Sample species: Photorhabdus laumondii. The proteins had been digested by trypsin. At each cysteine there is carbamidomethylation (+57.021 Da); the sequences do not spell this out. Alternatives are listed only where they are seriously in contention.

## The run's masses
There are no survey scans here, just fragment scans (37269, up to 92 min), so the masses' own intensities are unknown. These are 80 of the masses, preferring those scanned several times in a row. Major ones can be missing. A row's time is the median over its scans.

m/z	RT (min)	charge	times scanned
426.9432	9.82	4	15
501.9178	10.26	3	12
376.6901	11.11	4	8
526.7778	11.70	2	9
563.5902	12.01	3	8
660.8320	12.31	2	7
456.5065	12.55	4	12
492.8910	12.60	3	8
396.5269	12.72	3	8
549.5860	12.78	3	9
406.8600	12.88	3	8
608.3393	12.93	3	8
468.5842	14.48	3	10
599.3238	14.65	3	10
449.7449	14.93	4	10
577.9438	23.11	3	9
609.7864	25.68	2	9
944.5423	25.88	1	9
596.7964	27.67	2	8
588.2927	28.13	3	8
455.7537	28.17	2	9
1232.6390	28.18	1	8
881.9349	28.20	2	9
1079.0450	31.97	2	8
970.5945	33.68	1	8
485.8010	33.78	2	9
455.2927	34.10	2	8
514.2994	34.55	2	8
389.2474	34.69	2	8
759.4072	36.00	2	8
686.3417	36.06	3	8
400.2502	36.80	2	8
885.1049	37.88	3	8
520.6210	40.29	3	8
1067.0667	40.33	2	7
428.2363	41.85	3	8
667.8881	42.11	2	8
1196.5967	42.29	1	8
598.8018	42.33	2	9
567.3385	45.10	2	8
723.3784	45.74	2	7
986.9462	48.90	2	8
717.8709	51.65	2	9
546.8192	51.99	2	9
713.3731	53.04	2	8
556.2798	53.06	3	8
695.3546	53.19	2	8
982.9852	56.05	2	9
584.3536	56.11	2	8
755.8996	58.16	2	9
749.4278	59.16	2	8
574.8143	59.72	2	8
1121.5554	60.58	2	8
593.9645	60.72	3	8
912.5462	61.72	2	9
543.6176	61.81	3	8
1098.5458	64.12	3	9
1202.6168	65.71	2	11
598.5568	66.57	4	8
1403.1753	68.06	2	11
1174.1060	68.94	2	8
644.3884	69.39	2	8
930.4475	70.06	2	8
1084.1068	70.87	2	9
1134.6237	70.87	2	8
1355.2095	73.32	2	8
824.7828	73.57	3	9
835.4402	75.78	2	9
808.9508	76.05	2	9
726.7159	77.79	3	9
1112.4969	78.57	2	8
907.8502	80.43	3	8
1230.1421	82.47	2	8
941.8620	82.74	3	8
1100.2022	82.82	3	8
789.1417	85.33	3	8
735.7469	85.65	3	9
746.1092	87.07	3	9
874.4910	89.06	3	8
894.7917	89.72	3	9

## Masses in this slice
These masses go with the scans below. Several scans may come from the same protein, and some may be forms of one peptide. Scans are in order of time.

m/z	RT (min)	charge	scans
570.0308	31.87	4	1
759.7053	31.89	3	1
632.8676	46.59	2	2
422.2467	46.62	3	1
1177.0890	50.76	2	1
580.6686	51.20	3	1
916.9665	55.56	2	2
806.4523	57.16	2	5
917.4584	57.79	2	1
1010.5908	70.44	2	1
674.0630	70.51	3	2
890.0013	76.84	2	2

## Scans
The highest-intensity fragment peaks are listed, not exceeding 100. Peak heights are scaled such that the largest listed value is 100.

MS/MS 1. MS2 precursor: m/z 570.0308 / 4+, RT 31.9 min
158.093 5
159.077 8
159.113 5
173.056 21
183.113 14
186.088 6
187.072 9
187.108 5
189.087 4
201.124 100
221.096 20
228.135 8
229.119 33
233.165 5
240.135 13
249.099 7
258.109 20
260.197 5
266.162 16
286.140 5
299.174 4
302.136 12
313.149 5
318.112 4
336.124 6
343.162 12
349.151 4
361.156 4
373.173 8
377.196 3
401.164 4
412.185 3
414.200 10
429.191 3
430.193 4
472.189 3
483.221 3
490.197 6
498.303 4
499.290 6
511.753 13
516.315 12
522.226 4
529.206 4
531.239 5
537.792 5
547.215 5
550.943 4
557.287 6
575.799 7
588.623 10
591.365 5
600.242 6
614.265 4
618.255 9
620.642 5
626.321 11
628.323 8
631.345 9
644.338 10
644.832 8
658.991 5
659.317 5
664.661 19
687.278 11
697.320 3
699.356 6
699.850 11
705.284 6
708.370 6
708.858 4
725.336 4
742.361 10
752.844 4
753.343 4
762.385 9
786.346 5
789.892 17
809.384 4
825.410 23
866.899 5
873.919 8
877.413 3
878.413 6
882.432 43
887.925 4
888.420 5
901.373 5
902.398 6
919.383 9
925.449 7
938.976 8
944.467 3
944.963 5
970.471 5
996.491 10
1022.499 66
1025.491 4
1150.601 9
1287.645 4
Candidates:
1. GDIDLNAYQHKPYMDQQIK | confident
Peak annotations: 173.056 (b2), 260.197 (y2), 286.140 (b3), 299.174 (LNA internal), 343.162 (DLN internal), 349.151 (NAY internal), 373.173 (a4), 401.164 (b4), 414.200 (DLNA internal), 429.191 (YQH internal), 498.303 (y4-H2O), 499.290 (y4-NH3), 511.753 (y8^2), 516.315 (y4), 557.287 (YQHK internal), 575.799 (y9^2), 588.623 (y14^3), 626.321 (y15^3), 631.345 (y5), 644.338 (y10^2), 644.832 (y10^2 M+1), 664.661 (y16^3), 699.850 (y11-NH3^2), 708.370 (y11^2), 762.385 (y6), 789.892 (y12^2), 825.410 (y13^2), 873.919 (y14-NH3^2), 882.432 (y14^2), 925.449 (y7), 938.976 (y15^2), 996.491 (y16^2), 1022.499 (y8), 1150.601 (y9), 1287.645 (y10)

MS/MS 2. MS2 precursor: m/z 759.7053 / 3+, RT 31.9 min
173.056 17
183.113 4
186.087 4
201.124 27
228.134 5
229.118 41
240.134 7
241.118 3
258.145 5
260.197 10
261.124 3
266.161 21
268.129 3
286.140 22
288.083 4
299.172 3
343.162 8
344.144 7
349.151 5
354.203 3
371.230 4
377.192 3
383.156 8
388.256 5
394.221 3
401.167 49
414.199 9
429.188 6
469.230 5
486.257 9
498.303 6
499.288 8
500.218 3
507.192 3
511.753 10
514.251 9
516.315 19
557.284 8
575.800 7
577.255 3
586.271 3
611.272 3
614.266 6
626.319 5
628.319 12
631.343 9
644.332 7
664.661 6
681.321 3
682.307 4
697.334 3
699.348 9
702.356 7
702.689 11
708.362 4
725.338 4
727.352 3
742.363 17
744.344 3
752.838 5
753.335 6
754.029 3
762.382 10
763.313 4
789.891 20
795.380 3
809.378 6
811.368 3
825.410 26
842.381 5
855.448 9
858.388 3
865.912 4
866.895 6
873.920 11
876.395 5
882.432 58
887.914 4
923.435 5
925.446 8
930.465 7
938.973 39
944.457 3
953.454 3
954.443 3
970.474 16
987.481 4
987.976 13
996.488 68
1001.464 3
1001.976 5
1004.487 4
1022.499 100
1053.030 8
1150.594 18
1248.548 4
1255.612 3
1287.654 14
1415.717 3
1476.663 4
The same neutral mass as scan 1, in a different charge state and at about the same time. Shared peaks include scan 1's y10^2, y11^2, y12^2, y13^2, y14^2, y15^2, y16^2 and y16^3.
Candidates:
1. GDIDLNAYQHKPYMDQQIK | confident
Peak annotations: 173.056 (b2), 186.087 (NA internal), 201.124 (DI-CO internal), 228.134 (LN internal), 229.118 (DI internal), 258.145 (a3), 260.197 (y2), 261.124 (PY internal), 266.161 (HK internal), 268.129 (b3-H2O), 286.140 (b3), 299.172 (LNA internal), 343.162 (DLN internal), 344.144 (DID internal), 349.151 (NAY internal), 371.230 (y3-NH3), 383.156 (b4-H2O), 388.256 (y3), 394.221 (QHK internal), 401.167 (b4), 414.199 (DLNA internal), 429.188 (YQH internal), 486.257 (a5), 498.303 (y4-H2O), 499.288 (y4-NH3), 507.192 (PYMD internal), 511.753 (y8^2), 514.251 (b5), 516.315 (y4), 557.284 (YQHK internal), 575.800 (y9^2), 611.272 (b6-NH3), 631.343 (y5), 644.332 (y10^2), 664.661 (y16^3), 681.321 (b7-H2O), 682.307 (b7-NH3), 702.356 (y17^3), 702.689 (y17^3 M+1), 708.362 (y11^2), 754.029 (precursor-NH3^3), 762.382 (y6), 763.313 (PYMDQQ internal), 789.891 (y12^2), 825.410 (y13^2), 873.920 (y14-NH3^2), 882.432 (y14^2), 925.446 (y7), 930.465 (y15-NH3^2), 938.973 (y15^2), 987.481 (y16-H2O^2), 987.976 (y16-NH3^2), 996.488 (y16^2), 1004.487 (y8-H2O), 1022.499 (y8), 1053.030 (y17^2), 1150.594 (y9), 1255.612 (b11), 1287.654 (y10), 1415.717 (y11)

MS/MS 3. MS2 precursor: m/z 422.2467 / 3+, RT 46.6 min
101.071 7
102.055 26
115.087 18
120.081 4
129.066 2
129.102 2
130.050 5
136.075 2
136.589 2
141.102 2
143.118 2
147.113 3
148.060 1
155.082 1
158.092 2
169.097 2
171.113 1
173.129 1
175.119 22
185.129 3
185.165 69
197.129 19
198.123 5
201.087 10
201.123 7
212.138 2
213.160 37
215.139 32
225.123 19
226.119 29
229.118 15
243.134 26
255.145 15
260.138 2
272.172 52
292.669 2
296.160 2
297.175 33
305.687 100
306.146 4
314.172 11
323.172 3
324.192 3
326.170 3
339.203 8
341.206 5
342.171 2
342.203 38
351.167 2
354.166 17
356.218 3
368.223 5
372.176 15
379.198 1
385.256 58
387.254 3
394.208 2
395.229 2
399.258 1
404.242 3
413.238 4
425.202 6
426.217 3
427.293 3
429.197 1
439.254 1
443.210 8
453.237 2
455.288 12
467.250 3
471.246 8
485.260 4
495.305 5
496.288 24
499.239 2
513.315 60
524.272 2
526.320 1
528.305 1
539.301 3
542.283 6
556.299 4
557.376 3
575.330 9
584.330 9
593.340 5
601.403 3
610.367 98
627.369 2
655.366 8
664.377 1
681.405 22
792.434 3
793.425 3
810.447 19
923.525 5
Candidates:
1. LVELEAPQLPR | confident
Peak annotations: 101.071 (imm Q), 102.055 (imm E), 136.589 (y2^2), 141.102 (AP-CO internal), 158.092 (y1-NH3), 169.097 (AP internal), 175.119 (y1), 185.165 (a2), 198.123 (PQ-CO internal), 201.087 (EA internal), 201.123 (VE-CO internal), 213.160 (b2), 215.139 (EL-CO internal), 225.123 (EL-H2O internal), 226.119 (PQ internal), 229.118 (VE internal), 243.134 (EL internal), 255.145 (y2-NH3), 272.172 (y2), 296.160 (LEA-H2O internal), 297.175 (y5-NH3^2), 305.687 (y5^2), 314.172 (LEA internal), 324.192 (b3-H2O), 339.203 (PQL internal), 341.206 (y6^2), 342.203 (b3), 354.166 (ELE-H2O internal), 372.176 (ELE internal), 385.256 (y3), 427.293 (a4), 443.210 (ELEA internal), 455.288 (b4), 471.246 (VELE internal), 495.305 (y4-H2O), 496.288 (y4-NH3), 513.315 (y4), 584.330 (b5), 593.340 (y5-NH3), 610.367 (y5), 627.369 (a6), 655.366 (b6), 664.377 (y6-NH3), 681.405 (y6), 792.434 (y7-H2O), 793.425 (y7-NH3), 810.447 (y7), 923.525 (y8)

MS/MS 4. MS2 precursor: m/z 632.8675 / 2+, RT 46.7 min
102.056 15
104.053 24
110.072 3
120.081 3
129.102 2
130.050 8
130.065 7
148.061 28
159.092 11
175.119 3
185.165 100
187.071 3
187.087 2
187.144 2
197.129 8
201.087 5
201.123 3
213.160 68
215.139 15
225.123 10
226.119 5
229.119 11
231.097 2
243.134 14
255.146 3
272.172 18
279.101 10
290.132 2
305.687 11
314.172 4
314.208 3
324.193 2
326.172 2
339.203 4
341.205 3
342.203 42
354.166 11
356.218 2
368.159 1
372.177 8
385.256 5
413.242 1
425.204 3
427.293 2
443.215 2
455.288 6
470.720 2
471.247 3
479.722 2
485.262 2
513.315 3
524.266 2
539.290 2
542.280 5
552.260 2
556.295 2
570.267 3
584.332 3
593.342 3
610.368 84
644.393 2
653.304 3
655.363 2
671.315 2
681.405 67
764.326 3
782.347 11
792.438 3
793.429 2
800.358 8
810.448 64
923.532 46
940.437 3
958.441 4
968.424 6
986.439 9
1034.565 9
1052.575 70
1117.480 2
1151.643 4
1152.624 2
Same neutral mass as scan 3, in a different charge state and at about the same time. Shared peaks include that scan's y3, y4, y5, y5^2, y6, y6^2, y7 and y8.
Candidates:
1. LVELEAPQLPR | confident
Peak annotations: 102.056 (imm E), 175.119 (y1), 185.165 (a2), 201.087 (EA internal), 201.123 (VE-CO internal), 213.160 (b2), 215.139 (EL-CO internal), 225.123 (EL-H2O internal), 226.119 (PQ internal), 229.119 (VE internal), 243.134 (EL internal), 255.146 (y2-NH3), 272.172 (y2), 305.687 (y5^2), 314.172 (LEA internal), 314.208 (a3), 324.193 (b3-H2O), 339.203 (PQL internal), 341.205 (y6^2), 342.203 (b3), 354.166 (ELE-H2O internal), 372.177 (ELE internal), 385.256 (y3), 427.293 (a4), 443.215 (ELEA internal), 455.288 (b4), 471.247 (VELE internal), 513.315 (y4), 584.332 (b5), 593.342 (y5-NH3), 610.368 (y5), 655.363 (b6), 681.405 (y6), 792.438 (y7-H2O), 793.429 (y7-NH3), 810.448 (y7), 923.532 (y8), 1034.565 (y9-H2O), 1052.575 (y9), 1151.643 (y10)

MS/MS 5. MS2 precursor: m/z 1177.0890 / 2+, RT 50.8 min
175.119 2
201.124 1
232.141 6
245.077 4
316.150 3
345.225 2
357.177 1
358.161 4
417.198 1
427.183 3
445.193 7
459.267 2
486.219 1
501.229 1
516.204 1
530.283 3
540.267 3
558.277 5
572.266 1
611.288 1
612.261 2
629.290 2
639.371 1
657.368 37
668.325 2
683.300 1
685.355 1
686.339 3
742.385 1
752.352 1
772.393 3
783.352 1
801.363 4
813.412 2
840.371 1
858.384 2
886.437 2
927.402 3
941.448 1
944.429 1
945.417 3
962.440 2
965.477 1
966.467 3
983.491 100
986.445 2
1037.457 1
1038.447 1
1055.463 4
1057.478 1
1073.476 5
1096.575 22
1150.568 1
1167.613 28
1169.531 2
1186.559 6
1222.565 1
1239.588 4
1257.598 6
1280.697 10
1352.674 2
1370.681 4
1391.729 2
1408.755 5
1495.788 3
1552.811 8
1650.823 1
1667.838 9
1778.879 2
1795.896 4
Candidates:
1. SLDELQDGSQIALPNDPTNLGR | confident
Peak annotations: 175.119 (y1), 201.124 (b2), 232.141 (y2), 245.077 (DE internal), 316.150 (b3), 345.225 (y3), 357.177 (LQD internal), 358.161 (LDE internal), 417.198 (a4), 427.183 (b4-H2O), 445.193 (b4), 459.267 (y4), 486.219 (DELQ internal), 530.283 (a5), 540.267 (b5-H2O), 558.277 (b5), 657.368 (y6), 668.325 (b6-H2O), 686.339 (b6), 772.393 (y7), 783.352 (b7-H2O), 801.363 (b7), 840.371 (b8-H2O), 858.384 (b8), 886.437 (y8), 927.402 (b9-H2O), 945.417 (b9), 965.477 (y9-H2O), 966.467 (y9-NH3), 983.491 (y9), 1055.463 (b10-H2O), 1073.476 (b10), 1096.575 (y10), 1167.613 (y11), 1169.531 (b11-NH3), 1186.559 (b11), 1239.588 (b12-H2O), 1257.598 (b12), 1280.697 (y12), 1352.674 (b13-H2O), 1370.681 (b13), 1391.729 (y13-NH3), 1408.755 (y13), 1495.788 (y14), 1552.811 (y15), 1650.823 (y16-NH3), 1667.838 (y16), 1778.879 (y17-NH3), 1795.896 (y17)

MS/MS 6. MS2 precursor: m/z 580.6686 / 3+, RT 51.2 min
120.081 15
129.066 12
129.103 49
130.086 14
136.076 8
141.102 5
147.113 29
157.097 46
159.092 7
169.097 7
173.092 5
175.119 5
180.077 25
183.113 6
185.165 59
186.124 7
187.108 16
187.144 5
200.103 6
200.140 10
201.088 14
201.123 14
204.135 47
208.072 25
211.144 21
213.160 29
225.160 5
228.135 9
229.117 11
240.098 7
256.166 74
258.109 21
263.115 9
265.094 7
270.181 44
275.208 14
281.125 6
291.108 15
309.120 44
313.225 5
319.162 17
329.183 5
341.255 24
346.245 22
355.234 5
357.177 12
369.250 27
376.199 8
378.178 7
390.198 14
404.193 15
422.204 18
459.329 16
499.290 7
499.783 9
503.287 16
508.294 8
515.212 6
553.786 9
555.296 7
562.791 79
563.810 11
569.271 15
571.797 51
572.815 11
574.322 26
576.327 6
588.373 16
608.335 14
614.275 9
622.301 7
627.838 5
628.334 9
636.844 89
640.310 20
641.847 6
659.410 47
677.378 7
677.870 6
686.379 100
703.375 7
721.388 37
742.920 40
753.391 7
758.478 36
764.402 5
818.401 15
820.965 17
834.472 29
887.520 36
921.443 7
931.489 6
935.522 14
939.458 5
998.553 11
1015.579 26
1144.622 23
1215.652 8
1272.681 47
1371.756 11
Candidates:
1. VGVIVGAEQEVAEIAKK | confident
Peak annotations: 129.066 (GA internal), 129.103 (a2), 130.086 (y1-NH3), 147.113 (y1), 157.097 (b2), 173.092 (AE-CO internal), 185.165 (VI-CO internal), 200.140 (AK internal), 201.088 (AE internal), 201.123 (EV-CO internal), 213.160 (VI internal), 228.135 (VGA internal), 229.117 (EV internal), 240.098 (EQ-H2O internal), 256.166 (b3), 258.109 (EQ internal), 270.181 (GVI internal), 275.208 (y2), 313.225 (IAK internal), 341.255 (a4), 346.245 (y3), 357.177 (QEV internal), 369.250 (b4), 459.329 (y4), 499.290 (y9-H2O^2), 499.783 (y9-NH3^2), 508.294 (y9^2), 563.810 (y10-H2O^2), 572.815 (y10^2), 588.373 (y5), 608.335 (y11^2), 627.838 (y12-H2O^2), 628.334 (y12-NH3^2), 636.844 (y12^2), 659.410 (y6), 677.378 (y13-H2O^2), 677.870 (y13-NH3^2), 686.379 (y13^2), 742.920 (y14^2), 758.478 (y7), 820.965 (y16^2), 887.520 (y8), 998.553 (y9-NH3), 1015.579 (y9), 1144.622 (y10), 1215.652 (y11), 1272.681 (y12), 1371.756 (y13)

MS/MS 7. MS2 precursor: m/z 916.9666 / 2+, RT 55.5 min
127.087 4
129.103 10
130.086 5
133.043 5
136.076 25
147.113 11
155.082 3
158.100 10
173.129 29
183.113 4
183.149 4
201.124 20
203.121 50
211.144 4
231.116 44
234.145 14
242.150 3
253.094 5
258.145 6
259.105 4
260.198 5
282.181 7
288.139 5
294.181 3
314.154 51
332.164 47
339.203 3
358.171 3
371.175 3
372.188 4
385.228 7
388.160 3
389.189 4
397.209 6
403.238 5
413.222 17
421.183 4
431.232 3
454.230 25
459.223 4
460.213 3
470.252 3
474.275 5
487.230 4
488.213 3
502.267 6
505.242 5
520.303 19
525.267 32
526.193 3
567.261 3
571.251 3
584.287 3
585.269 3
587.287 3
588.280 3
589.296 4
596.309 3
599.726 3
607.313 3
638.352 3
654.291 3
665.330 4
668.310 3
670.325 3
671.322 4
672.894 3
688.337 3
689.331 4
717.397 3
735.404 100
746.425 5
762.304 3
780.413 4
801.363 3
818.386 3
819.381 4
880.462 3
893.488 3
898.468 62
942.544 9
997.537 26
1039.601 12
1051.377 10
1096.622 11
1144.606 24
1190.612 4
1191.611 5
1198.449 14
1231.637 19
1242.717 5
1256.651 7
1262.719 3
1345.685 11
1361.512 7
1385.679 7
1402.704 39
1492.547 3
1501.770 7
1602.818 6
Candidates:
1. MVTVGNSFVYPIAGYSK | confident
Peak annotations: 129.103 (y1-H2O), 130.086 (y1-NH3), 136.076 (imm Y), 147.113 (y1), 173.129 (VT-CO internal), 183.113 (VT-H2O internal), 183.149 (PI-CO internal), 201.124 (VT internal), 203.121 (a2), 211.144 (PI internal), 231.116 (b2), 234.145 (y2), 242.150 (IAG internal), 258.145 (TVG internal), 259.105 (GNS internal), 282.181 (PIA internal), 314.154 (b3-H2O), 332.164 (b3), 339.203 (PIAG internal), 358.171 (VGNS internal), 372.188 (TVGN internal), 397.209 (y3), 403.238 (a4), 413.222 (b4-H2O), 431.232 (b4), 454.230 (y4), 502.267 (PIAGY internal), 525.267 (y5), 584.287 (b6-H2O), 585.269 (b6-NH3), 589.296 (PIAGYS internal), 607.313 (y11-H2O^2), 638.352 (y6), 671.322 (b7-H2O), 689.331 (b7), 717.397 (y7-H2O), 735.404 (y7), 818.386 (b8-H2O), 880.462 (y8-H2O), 898.468 (y8), 997.537 (y9), 1144.606 (y10), 1231.637 (y11), 1345.685 (y12), 1385.679 (y13-NH3), 1402.704 (y13), 1501.770 (y14), 1602.818 (y15)

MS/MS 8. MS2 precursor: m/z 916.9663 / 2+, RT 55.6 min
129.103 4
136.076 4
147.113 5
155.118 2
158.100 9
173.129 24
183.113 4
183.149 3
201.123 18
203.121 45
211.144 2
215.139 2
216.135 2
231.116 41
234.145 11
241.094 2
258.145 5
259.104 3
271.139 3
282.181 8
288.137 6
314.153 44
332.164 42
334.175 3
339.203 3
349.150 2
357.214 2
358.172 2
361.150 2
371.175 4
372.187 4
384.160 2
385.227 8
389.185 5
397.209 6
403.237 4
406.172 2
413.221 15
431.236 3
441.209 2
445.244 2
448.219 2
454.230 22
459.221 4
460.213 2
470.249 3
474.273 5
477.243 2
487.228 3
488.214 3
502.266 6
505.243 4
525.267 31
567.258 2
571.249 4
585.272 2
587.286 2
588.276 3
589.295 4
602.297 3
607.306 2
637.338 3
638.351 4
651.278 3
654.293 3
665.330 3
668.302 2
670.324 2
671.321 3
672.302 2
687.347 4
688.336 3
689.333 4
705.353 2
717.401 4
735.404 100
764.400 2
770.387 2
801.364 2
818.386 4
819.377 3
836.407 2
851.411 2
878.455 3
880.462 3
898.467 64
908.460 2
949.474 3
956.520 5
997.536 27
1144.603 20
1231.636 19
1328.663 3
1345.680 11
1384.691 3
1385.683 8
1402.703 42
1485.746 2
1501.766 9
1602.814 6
The same precursor as scan 7 and at about the same time. Shared peaks include that scan's y8, y9, y10, y11, y12, y13, y14 and y15.
Candidates:
1. MVTVGNSFVYPIAGYSK | confident
Peak annotations: 129.103 (y1-H2O), 136.076 (imm Y), 147.113 (y1), 173.129 (VT-CO internal), 183.113 (VT-H2O internal), 183.149 (PI-CO internal), 201.123 (VT internal), 203.121 (a2), 211.144 (PI internal), 216.135 (y2-H2O), 231.116 (b2), 234.145 (y2), 241.094 (GNS-H2O internal), 258.145 (TVG internal), 259.104 (GNS internal), 271.139 (VGN internal), 282.181 (PIA internal), 314.153 (b3-H2O), 332.164 (b3), 334.175 (SFV internal), 339.203 (PIAG internal), 349.150 (NSF internal), 357.214 (VTVG internal), 358.172 (VGNS internal), 372.187 (TVGN internal), 397.209 (y3), 403.237 (a4), 406.172 (GNSF internal), 413.221 (b4-H2O), 431.236 (b4), 445.244 (YPIA internal), 448.219 (NSFV internal), 454.230 (y4), 502.266 (PIAGY internal), 525.267 (y5), 585.272 (b6-NH3), 589.295 (PIAGYS internal), 602.297 (b6), 638.351 (y6), 671.321 (b7-H2O), 672.302 (b7-NH3), 689.333 (b7), 735.404 (y7), 818.386 (b8-H2O), 819.377 (b8-NH3), 880.462 (y8-H2O), 898.467 (y8), 908.460 (precursor-NH3^2), 997.536 (y9), 1144.603 (y10), 1231.636 (y11), 1328.663 (y12-NH3), 1345.680 (y12), 1384.691 (y13-H2O), 1385.683 (y13-NH3), 1402.703 (y13), 1501.766 (y14), 1602.814 (y15)

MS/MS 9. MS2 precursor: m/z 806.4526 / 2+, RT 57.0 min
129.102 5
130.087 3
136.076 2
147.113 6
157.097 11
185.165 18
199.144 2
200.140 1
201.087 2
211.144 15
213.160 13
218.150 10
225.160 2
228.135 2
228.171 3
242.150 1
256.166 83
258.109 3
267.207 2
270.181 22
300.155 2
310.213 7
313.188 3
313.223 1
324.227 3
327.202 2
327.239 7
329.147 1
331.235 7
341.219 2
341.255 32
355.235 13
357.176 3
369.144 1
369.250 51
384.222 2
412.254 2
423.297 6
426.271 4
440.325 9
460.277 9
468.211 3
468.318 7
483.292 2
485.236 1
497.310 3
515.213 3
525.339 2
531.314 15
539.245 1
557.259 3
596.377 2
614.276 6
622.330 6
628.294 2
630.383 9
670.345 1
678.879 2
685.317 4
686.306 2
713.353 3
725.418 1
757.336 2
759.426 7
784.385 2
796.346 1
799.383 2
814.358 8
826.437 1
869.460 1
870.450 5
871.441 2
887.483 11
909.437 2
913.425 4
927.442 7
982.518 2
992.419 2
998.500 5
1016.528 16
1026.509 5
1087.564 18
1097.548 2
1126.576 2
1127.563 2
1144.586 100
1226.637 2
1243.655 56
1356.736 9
Against scan 6, this peptide measures about 128.09 Da lighter. The peaks in common include scan 6's b2, b3, b4 and y1. Shifted by that mass: that scan's y3 to 218.150 (y2 here), y4 to 331.235 (y3 here), y5 to 460.277 (y4 here), y6 to 531.314 (y5 here), y7 to 630.383 (y6 here).
Candidates:
1. VGVIVGAEQEVAEIAK | confident
Peak annotations: 129.102 (a2), 130.087 (y1-NH3), 147.113 (y1), 157.097 (b2), 185.165 (VI-CO internal), 200.140 (y2-H2O), 201.087 (AE internal), 213.160 (VI internal), 218.150 (y2), 228.135 (VGA internal), 228.171 (a3), 256.166 (b3), 258.109 (EQ internal), 270.181 (GVI internal), 300.155 (EVA internal), 313.223 (y3-H2O), 329.147 (AEQ internal), 331.235 (y3), 341.219 (IVGA internal), 341.255 (a4), 357.176 (QEV internal), 369.250 (b4), 440.325 (a5), 460.277 (y4), 468.318 (b5), 525.339 (b6), 531.314 (y5), 596.377 (b7), 622.330 (y12^2), 630.383 (y6), 678.879 (y13^2), 725.418 (b8), 759.426 (y7), 870.450 (y8-NH3), 871.441 (y8-NH3 M+1), 887.483 (y8), 982.518 (b10), 1016.528 (y9), 1087.564 (y10), 1126.576 (y11-H2O), 1127.563 (y11-NH3), 1144.586 (y11), 1226.637 (y12-NH3), 1243.655 (y12), 1356.736 (y13)

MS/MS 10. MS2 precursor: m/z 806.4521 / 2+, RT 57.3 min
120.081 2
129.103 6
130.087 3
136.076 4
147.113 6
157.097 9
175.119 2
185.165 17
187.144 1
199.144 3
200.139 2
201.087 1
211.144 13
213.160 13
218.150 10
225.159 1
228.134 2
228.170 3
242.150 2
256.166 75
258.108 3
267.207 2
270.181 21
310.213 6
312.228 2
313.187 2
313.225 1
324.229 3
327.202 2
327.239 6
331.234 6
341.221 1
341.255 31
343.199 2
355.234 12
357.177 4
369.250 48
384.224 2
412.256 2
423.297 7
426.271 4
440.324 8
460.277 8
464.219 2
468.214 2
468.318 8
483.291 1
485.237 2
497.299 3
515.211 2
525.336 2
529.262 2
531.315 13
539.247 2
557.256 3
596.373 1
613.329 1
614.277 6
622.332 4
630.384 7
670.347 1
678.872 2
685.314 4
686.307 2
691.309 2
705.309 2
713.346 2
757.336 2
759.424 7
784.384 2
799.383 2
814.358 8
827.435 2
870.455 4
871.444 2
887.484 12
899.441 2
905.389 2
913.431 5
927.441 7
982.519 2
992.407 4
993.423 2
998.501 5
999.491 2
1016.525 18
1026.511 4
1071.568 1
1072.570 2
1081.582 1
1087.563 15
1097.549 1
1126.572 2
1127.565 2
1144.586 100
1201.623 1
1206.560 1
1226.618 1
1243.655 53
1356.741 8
The same precursor as scan 9 and at about the same time. Recurring here: scan 9's y8, y9, y10, y11, y12, y12^2, y13 and y13^2.
Candidates:
1. VGVIVGAEQEVAEIAK | confident
Peak annotations: 129.103 (a2), 130.087 (y1-NH3), 147.113 (y1), 157.097 (b2), 185.165 (VI-CO internal), 200.139 (y2-H2O), 201.087 (AE internal), 213.160 (VI internal), 218.150 (y2), 228.134 (VGA internal), 228.170 (a3), 256.166 (b3), 258.108 (EQ internal), 270.181 (GVI internal), 312.228 (VIV internal), 313.225 (y3-H2O), 331.234 (y3), 341.221 (IVGA internal), 341.255 (a4), 357.177 (QEV internal), 369.250 (b4), 440.324 (a5), 460.277 (y4), 468.318 (b5), 525.336 (b6), 531.315 (y5), 596.373 (b7), 613.329 (y12-H2O^2), 622.332 (y12^2), 630.384 (y6), 678.872 (y13^2), 759.424 (y7), 870.455 (y8-NH3), 871.444 (y8-NH3 M+1), 887.484 (y8), 982.519 (b10), 999.491 (y9-NH3), 1016.525 (y9), 1081.582 (b11), 1087.563 (y10), 1126.572 (y11-H2O), 1127.565 (y11-NH3), 1144.586 (y11), 1226.618 (y12-NH3), 1243.655 (y12), 1356.741 (y13)

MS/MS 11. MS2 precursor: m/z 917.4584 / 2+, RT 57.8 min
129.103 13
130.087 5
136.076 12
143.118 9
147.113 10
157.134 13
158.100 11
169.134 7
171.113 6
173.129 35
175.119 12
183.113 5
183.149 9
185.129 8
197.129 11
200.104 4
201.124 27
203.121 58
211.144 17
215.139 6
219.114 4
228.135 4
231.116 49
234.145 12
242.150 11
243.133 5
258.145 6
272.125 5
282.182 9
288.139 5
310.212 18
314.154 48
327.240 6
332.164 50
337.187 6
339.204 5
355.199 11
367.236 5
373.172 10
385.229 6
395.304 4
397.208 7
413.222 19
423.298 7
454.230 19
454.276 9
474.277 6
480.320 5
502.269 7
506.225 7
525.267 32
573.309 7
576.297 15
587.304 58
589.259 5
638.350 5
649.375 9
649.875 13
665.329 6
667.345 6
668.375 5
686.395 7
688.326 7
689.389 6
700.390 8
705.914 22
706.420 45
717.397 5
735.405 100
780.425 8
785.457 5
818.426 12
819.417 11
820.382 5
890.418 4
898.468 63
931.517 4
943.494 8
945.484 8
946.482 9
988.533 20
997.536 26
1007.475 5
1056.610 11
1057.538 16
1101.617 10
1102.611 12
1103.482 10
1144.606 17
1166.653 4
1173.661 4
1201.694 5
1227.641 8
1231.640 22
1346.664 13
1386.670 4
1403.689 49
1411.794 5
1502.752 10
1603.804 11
Compared with scan 7, the neutral mass is about 0.98 Da heavier. The peaks in common include that scan's y4, y5, y6, y7, y8, y9, y10 and y11. Moved by the same mass: that scan's y12 to 1346.664, y13 to 1403.689, y14 to 1502.752, y15 to 1603.804.
Candidates:
1. MVTVGN(deam)SFVYPIAGYSK | confident
Peak annotations: 129.103 (y1-H2O), 130.087 (y1-NH3), 136.076 (imm Y), 147.113 (y1), 157.134 (IA-CO internal), 173.129 (VT-CO internal), 183.113 (VT-H2O internal), 183.149 (PI-CO internal), 185.129 (IA internal), 201.124 (VT internal), 203.121 (a2), 211.144 (PI internal), 231.116 (b2), 234.145 (y2), 242.150 (IAG internal), 258.145 (TVG internal), 272.125 (VGN(deam) internal), 282.182 (PIA internal), 314.154 (b3-H2O), 332.164 (b3), 339.204 (PIAG internal), 373.172 (TVGN(deam) internal), 397.208 (y3), 413.222 (b4-H2O), 454.230 (y4), 502.269 (PIAGY internal), 525.267 (y5), 638.350 (y6), 665.329 (y12-NH3^2), 717.397 (y7-H2O), 735.405 (y7), 898.468 (y8), 997.536 (y9), 1144.606 (y10), 1231.640 (y11), 1346.664 (y12), 1386.670 (y13-NH3), 1403.689 (y13), 1502.752 (y14), 1603.804 (y15)

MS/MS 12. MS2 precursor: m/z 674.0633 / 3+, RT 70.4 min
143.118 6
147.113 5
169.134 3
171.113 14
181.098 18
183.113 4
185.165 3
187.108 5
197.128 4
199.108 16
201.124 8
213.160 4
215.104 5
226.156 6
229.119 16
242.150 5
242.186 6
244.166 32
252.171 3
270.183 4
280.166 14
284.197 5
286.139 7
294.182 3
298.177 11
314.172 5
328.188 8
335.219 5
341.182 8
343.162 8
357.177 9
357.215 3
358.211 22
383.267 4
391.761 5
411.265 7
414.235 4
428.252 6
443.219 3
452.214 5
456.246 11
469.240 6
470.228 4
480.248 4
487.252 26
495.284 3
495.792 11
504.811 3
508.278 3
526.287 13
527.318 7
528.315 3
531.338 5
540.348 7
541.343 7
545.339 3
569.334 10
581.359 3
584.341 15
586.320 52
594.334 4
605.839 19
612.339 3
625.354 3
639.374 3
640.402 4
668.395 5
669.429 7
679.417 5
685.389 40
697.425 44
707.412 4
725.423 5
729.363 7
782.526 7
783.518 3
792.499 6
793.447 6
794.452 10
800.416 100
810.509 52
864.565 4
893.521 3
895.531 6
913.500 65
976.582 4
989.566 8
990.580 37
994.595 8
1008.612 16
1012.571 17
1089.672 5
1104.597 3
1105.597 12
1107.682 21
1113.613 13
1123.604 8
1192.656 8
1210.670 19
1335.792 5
Candidates:
1. LKDGIGLLPTVLDVVENPK | confident
Peak annotations: 143.118 (GI-CO internal), 147.113 (y1), 171.113 (GI internal), 183.113 (TV-H2O internal), 185.165 (VL-CO internal), 187.108 (DV-CO internal), 199.108 (b4-NH3^2), 201.124 (TV internal), 213.160 (VL internal), 215.104 (DV internal), 226.156 (y2-H2O), 229.119 (LD internal), 242.186 (b2), 244.166 (y2), 280.166 (PTV-H2O internal), 284.197 (IGL internal), 286.139 (DGI internal), 298.177 (PTV internal), 314.172 (DVV internal), 328.188 (VLD internal), 341.182 (y3-NH3), 343.162 (VEN internal), 357.215 (b3), 358.211 (y3), 411.265 (LPTV internal), 414.235 (b4), 443.219 (DVVE internal), 469.240 (y4-H2O), 470.228 (y4-NH3), 487.252 (y4), 504.811 (b10^2), 526.287 (PTVLD internal), 527.318 (b5), 528.315 (b5 M+1), 545.339 (b11-H2O^2), 584.341 (b6), 586.320 (y5), 605.839 (y11^2), 625.354 (PTVLDV internal), 668.395 (b13^2), 669.429 (a7), 679.417 (b7-H2O), 685.389 (y6), 697.425 (b7), 792.499 (b8-H2O), 800.416 (y7), 810.509 (b8), 913.500 (y8), 1008.612 (b10), 1012.571 (y9), 1089.672 (b11-H2O), 1107.682 (b11), 1113.613 (y10), 1192.656 (y11-H2O), 1210.670 (y11), 1335.792 (b13)

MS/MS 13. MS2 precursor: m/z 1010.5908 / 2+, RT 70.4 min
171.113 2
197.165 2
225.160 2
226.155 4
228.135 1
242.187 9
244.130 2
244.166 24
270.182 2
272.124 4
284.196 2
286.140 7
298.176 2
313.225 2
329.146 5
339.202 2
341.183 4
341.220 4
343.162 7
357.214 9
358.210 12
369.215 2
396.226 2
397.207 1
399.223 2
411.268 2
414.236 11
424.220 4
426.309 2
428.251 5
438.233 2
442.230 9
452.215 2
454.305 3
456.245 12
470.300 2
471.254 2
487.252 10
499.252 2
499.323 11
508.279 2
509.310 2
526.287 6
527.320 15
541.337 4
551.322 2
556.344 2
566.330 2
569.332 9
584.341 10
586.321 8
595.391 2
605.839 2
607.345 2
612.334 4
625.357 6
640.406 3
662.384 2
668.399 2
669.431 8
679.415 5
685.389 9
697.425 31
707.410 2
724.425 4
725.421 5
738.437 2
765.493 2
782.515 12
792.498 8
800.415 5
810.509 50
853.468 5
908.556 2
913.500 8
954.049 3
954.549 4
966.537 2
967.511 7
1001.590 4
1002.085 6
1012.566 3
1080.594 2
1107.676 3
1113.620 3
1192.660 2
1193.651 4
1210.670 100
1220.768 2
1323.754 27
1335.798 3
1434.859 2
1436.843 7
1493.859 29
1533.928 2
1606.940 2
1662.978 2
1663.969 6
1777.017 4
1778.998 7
The same neutral mass as scan 12, in a different charge state and at about the same time. Recurring here: that scan's y5, y6, y7, y8, y9, y10, y11 and y11^2.
Candidates:
1. LKDGIGLLPTVLDVVENPK | confident
Peak annotations: 171.113 (GI internal), 225.160 (b2-NH3), 226.155 (y2-H2O), 228.135 (GIG internal), 242.187 (b2), 244.130 (KD internal), 244.166 (y2), 284.196 (IGL internal), 286.140 (DGI internal), 298.176 (PTV internal), 339.202 (b3-H2O), 341.183 (y3-NH3), 341.220 (GIGL internal), 343.162 (VEN internal), 357.214 (b3), 358.210 (y3), 396.226 (b4-H2O), 397.207 (b4-NH3), 414.236 (b4), 442.230 (VVEN internal), 487.252 (y4), 499.323 (a5), 509.310 (b5-H2O), 526.287 (PTVLD internal), 527.320 (b5), 556.344 (a6), 566.330 (b6-H2O), 584.341 (b6), 586.321 (y5), 605.839 (y11^2), 625.357 (PTVLDV internal), 662.384 (y12^2), 668.399 (b13^2), 669.431 (a7), 679.415 (b7-H2O), 685.389 (y6), 697.425 (b7), 782.515 (a8), 792.498 (b8-H2O), 800.415 (y7), 810.509 (b8), 913.500 (y8), 954.049 (y18^2), 954.549 (y18^2 M+1), 1001.590 (precursor-H2O^2), 1002.085 (precursor-NH3^2), 1012.566 (y9), 1107.676 (b11), 1113.620 (y10), 1192.660 (y11-H2O), 1193.651 (y11-NH3), 1210.670 (y11), 1220.768 (b12), 1323.754 (y12), 1335.798 (b13), 1434.859 (b14), 1436.843 (y13), 1493.859 (y14), 1533.928 (b15), 1606.940 (y15), 1662.978 (b16), 1663.969 (y16), 1777.017 (b17), 1778.998 (y17)

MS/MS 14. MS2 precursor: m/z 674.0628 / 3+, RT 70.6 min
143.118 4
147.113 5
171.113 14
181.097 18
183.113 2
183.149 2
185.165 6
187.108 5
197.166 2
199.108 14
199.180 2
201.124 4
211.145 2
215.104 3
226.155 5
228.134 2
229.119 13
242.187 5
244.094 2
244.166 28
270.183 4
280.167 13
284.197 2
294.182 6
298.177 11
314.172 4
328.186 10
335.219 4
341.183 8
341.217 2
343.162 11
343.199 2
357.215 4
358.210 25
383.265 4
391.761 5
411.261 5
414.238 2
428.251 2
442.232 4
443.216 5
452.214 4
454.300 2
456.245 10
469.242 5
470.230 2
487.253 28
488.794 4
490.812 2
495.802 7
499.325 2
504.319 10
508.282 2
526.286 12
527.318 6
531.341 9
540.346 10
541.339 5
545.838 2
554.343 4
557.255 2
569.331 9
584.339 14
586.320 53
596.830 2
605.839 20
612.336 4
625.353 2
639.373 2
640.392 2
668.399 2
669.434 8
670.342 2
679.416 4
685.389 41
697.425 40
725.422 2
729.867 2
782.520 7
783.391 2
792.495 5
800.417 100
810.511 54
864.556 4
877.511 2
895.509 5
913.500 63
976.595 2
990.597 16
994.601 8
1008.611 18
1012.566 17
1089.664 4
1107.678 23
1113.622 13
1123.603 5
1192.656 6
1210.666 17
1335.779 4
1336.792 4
The same neutral mass as scan 13, at another charge and at about the same time. Shared peaks include that scan's y5, y6, y7, y8, y9, y10, y11 and y11^2.
Candidates:
1. LKDGIGLLPTVLDVVENPK | confident
Peak annotations: 143.118 (GI-CO internal), 147.113 (y1), 171.113 (GI internal), 183.113 (TV-H2O internal), 183.149 (LP-CO internal), 187.108 (DV-CO internal), 199.108 (b4-NH3^2), 201.124 (TV internal), 211.145 (LP internal), 215.104 (DV internal), 226.155 (y2-H2O), 228.134 (GIG internal), 229.119 (LD internal), 242.187 (b2), 244.094 (EN internal), 244.166 (y2), 280.167 (PTV-H2O internal), 284.197 (IGL internal), 298.177 (PTV internal), 314.172 (DVV internal), 328.186 (VLD internal), 341.183 (y3-NH3), 341.217 (GIGL internal), 343.162 (VEN internal), 343.199 (y6^2), 357.215 (b3), 358.210 (y3), 411.261 (LPTV internal), 414.238 (b4), 442.232 (VVEN internal), 443.216 (DVVE internal), 469.242 (y4-H2O), 470.230 (y4-NH3), 487.253 (y4), 495.802 (b10-H2O^2), 499.325 (a5), 526.286 (PTVLD internal), 527.318 (b5), 554.343 (b11^2), 584.339 (b6), 586.320 (y5), 596.830 (y11-H2O^2), 605.839 (y11^2), 625.353 (PTVLDV internal), 668.399 (b13^2), 669.434 (a7), 679.416 (b7-H2O), 685.389 (y6), 697.425 (b7), 782.520 (a8), 783.391 (y7-NH3), 792.495 (b8-H2O), 800.417 (y7), 810.511 (b8), 913.500 (y8), 990.597 (b10-H2O), 1008.611 (b10), 1012.566 (y9), 1089.664 (b11-H2O), 1107.678 (b11), 1113.622 (y10), 1192.656 (y11-H2O), 1210.666 (y11), 1335.779 (b13), 1336.792 (b13 M+1)

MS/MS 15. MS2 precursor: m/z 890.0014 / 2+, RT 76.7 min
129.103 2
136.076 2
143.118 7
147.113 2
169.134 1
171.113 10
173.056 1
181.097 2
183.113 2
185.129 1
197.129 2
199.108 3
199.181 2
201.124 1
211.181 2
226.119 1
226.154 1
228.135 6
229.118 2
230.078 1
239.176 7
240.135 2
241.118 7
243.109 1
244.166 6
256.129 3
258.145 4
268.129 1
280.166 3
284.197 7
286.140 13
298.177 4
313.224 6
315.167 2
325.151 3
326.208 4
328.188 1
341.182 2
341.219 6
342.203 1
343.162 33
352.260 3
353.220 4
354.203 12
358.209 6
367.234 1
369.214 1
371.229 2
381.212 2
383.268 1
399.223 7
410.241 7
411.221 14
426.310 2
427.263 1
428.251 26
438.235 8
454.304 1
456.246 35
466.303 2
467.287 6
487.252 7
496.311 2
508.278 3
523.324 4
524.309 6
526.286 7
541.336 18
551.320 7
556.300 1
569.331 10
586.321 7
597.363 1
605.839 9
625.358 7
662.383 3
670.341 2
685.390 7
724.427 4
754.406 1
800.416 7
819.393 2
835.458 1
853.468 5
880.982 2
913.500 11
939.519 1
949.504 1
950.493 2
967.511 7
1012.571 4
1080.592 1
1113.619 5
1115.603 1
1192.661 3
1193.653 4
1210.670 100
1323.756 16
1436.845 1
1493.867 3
Compared with scan 14, the neutral mass is about 241.18 Da lighter. Recurring here: that scan's y5, y6, y7, y8, y9, y10, y11 and y11^2. Shifted by that mass: scan 14's b4 to 173.056 (b2 here), b5 to 286.140 (b3 here), b6 to 343.162 (b4 here), b7 to 456.246 (b5 here), b8 to 569.331 (b6 here).
Candidates:
1. DGIGLLPTVLDVVENPK | confident
Peak annotations: 129.103 (y1-H2O), 143.118 (GI-CO internal), 147.113 (y1), 171.113 (GI internal), 173.056 (b2), 181.097 (PT-H2O internal), 183.113 (TV-H2O internal), 199.108 (PT internal), 201.124 (TV internal), 226.154 (y2-H2O), 228.135 (GIG internal), 229.118 (LD internal), 244.166 (y2), 258.145 (a3), 268.129 (b3-H2O), 280.166 (PTV-H2O internal), 284.197 (IGL internal), 286.140 (b3), 298.177 (PTV internal), 315.167 (a4), 325.151 (b4-H2O), 328.188 (VLD internal), 341.182 (y3-NH3), 341.219 (GIGL internal), 343.162 (b4), 358.209 (y3), 428.251 (a5), 438.235 (b5-H2O), 456.246 (b5), 487.252 (y4), 526.286 (PTVLD internal), 541.336 (a6), 551.320 (b6-H2O), 569.331 (b6), 586.321 (y5), 605.839 (y11^2), 625.358 (PTVLDV internal), 662.383 (y12^2), 685.390 (y6), 800.416 (y7), 913.500 (y8), 1012.571 (y9), 1113.619 (y10), 1192.661 (y11-H2O), 1193.653 (y11-H2O M+1), 1210.670 (y11), 1323.756 (y12), 1436.845 (y13), 1493.867 (y14)

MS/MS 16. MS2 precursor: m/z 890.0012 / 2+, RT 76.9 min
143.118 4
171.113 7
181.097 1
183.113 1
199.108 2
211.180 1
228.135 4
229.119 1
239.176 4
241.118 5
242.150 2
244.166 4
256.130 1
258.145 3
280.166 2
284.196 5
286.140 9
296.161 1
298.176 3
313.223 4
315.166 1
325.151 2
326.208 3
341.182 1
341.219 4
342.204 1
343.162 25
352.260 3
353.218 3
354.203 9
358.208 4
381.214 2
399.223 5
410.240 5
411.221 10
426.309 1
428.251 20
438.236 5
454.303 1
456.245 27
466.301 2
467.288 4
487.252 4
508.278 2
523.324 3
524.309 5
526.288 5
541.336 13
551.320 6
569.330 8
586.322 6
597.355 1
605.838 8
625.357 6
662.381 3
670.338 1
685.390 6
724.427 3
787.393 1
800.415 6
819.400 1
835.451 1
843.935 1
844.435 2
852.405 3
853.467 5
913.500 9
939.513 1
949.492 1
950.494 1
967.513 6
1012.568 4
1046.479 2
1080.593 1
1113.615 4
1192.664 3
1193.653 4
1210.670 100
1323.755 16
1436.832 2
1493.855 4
Same precursor as scan 15 and at about the same time. Recurring here: scan 15's y9, y10, y11, y11^2, y12, y12^2, y13 and y14.
Candidates:
1. DGIGLLPTVLDVVENPK | confident
Peak annotations: 143.118 (GI-CO internal), 171.113 (GI internal), 181.097 (PT-H2O internal), 199.108 (PT internal), 228.135 (GIG internal), 229.119 (LD internal), 244.166 (y2), 258.145 (a3), 280.166 (PTV-H2O internal), 284.196 (IGL internal), 286.140 (b3), 298.176 (PTV internal), 315.166 (a4), 325.151 (b4-H2O), 341.182 (y3-NH3), 341.219 (GIGL internal), 343.162 (b4), 358.208 (y3), 428.251 (a5), 438.236 (b5-H2O), 456.245 (b5), 487.252 (y4), 526.288 (PTVLD internal), 541.336 (a6), 551.320 (b6-H2O), 569.330 (b6), 586.322 (y5), 605.838 (y11^2), 625.357 (PTVLDV internal), 662.381 (y12^2), 685.390 (y6), 800.415 (y7), 913.500 (y8), 1012.568 (y9), 1113.615 (y10), 1192.664 (y11-H2O), 1193.653 (y11-H2O M+1), 1210.670 (y11), 1323.755 (y12), 1436.832 (y13), 1493.855 (y14)

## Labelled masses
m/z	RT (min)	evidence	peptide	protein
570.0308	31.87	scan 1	GDIDLNAYQHKPYMDQQIK	Lipoprotein (A0A6L9JT83)
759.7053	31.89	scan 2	GDIDLNAYQHKPYMDQQIK	Lipoprotein (A0A6L9JT83)
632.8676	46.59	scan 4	LVELEAPQLPR	Lipoprotein (A0A6L9JT83)
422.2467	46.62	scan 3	LVELEAPQLPR	Lipoprotein (A0A6L9JT83)
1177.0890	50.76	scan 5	SLDELQDGSQIALPNDPTNLGR	Lipoprotein (A0A6L9JT83)
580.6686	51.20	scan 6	VGVIVGAEQEVAEIAKK	Lipoprotein (A0A6L9JT83)
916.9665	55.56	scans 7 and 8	MVTVGNSFVYPIAGYSK	Lipoprotein (A0A6L9JT83)
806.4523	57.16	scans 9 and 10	VGVIVGAEQEVAEIAK	Lipoprotein (A0A6L9JT83)
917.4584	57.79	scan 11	MVTVGN(deam)SFVYPIAGYSK	Lipoprotein (A0A6L9JT83)
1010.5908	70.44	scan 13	LKDGIGLLPTVLDVVENPK	Lipoprotein (A0A6L9JT83)
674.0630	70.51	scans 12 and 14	LKDGIGLLPTVLDVVENPK	Lipoprotein (A0A6L9JT83)
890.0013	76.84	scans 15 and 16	DGIGLLPTVLDVVENPK	Lipoprotein (A0A6L9JT83)

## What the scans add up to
- Scans 1, 2, 3, 4, 5, 6, 7, 8, 9, 10, 11, 12, 13, 14, 15 and 16: 8 peptides of Lipoprotein (GPY51_13010, A0A6L9JT83). These scans cover residues 35-51, 79-97, 103-119, 123-144, 157-175 and 179-189 of its 271 residues.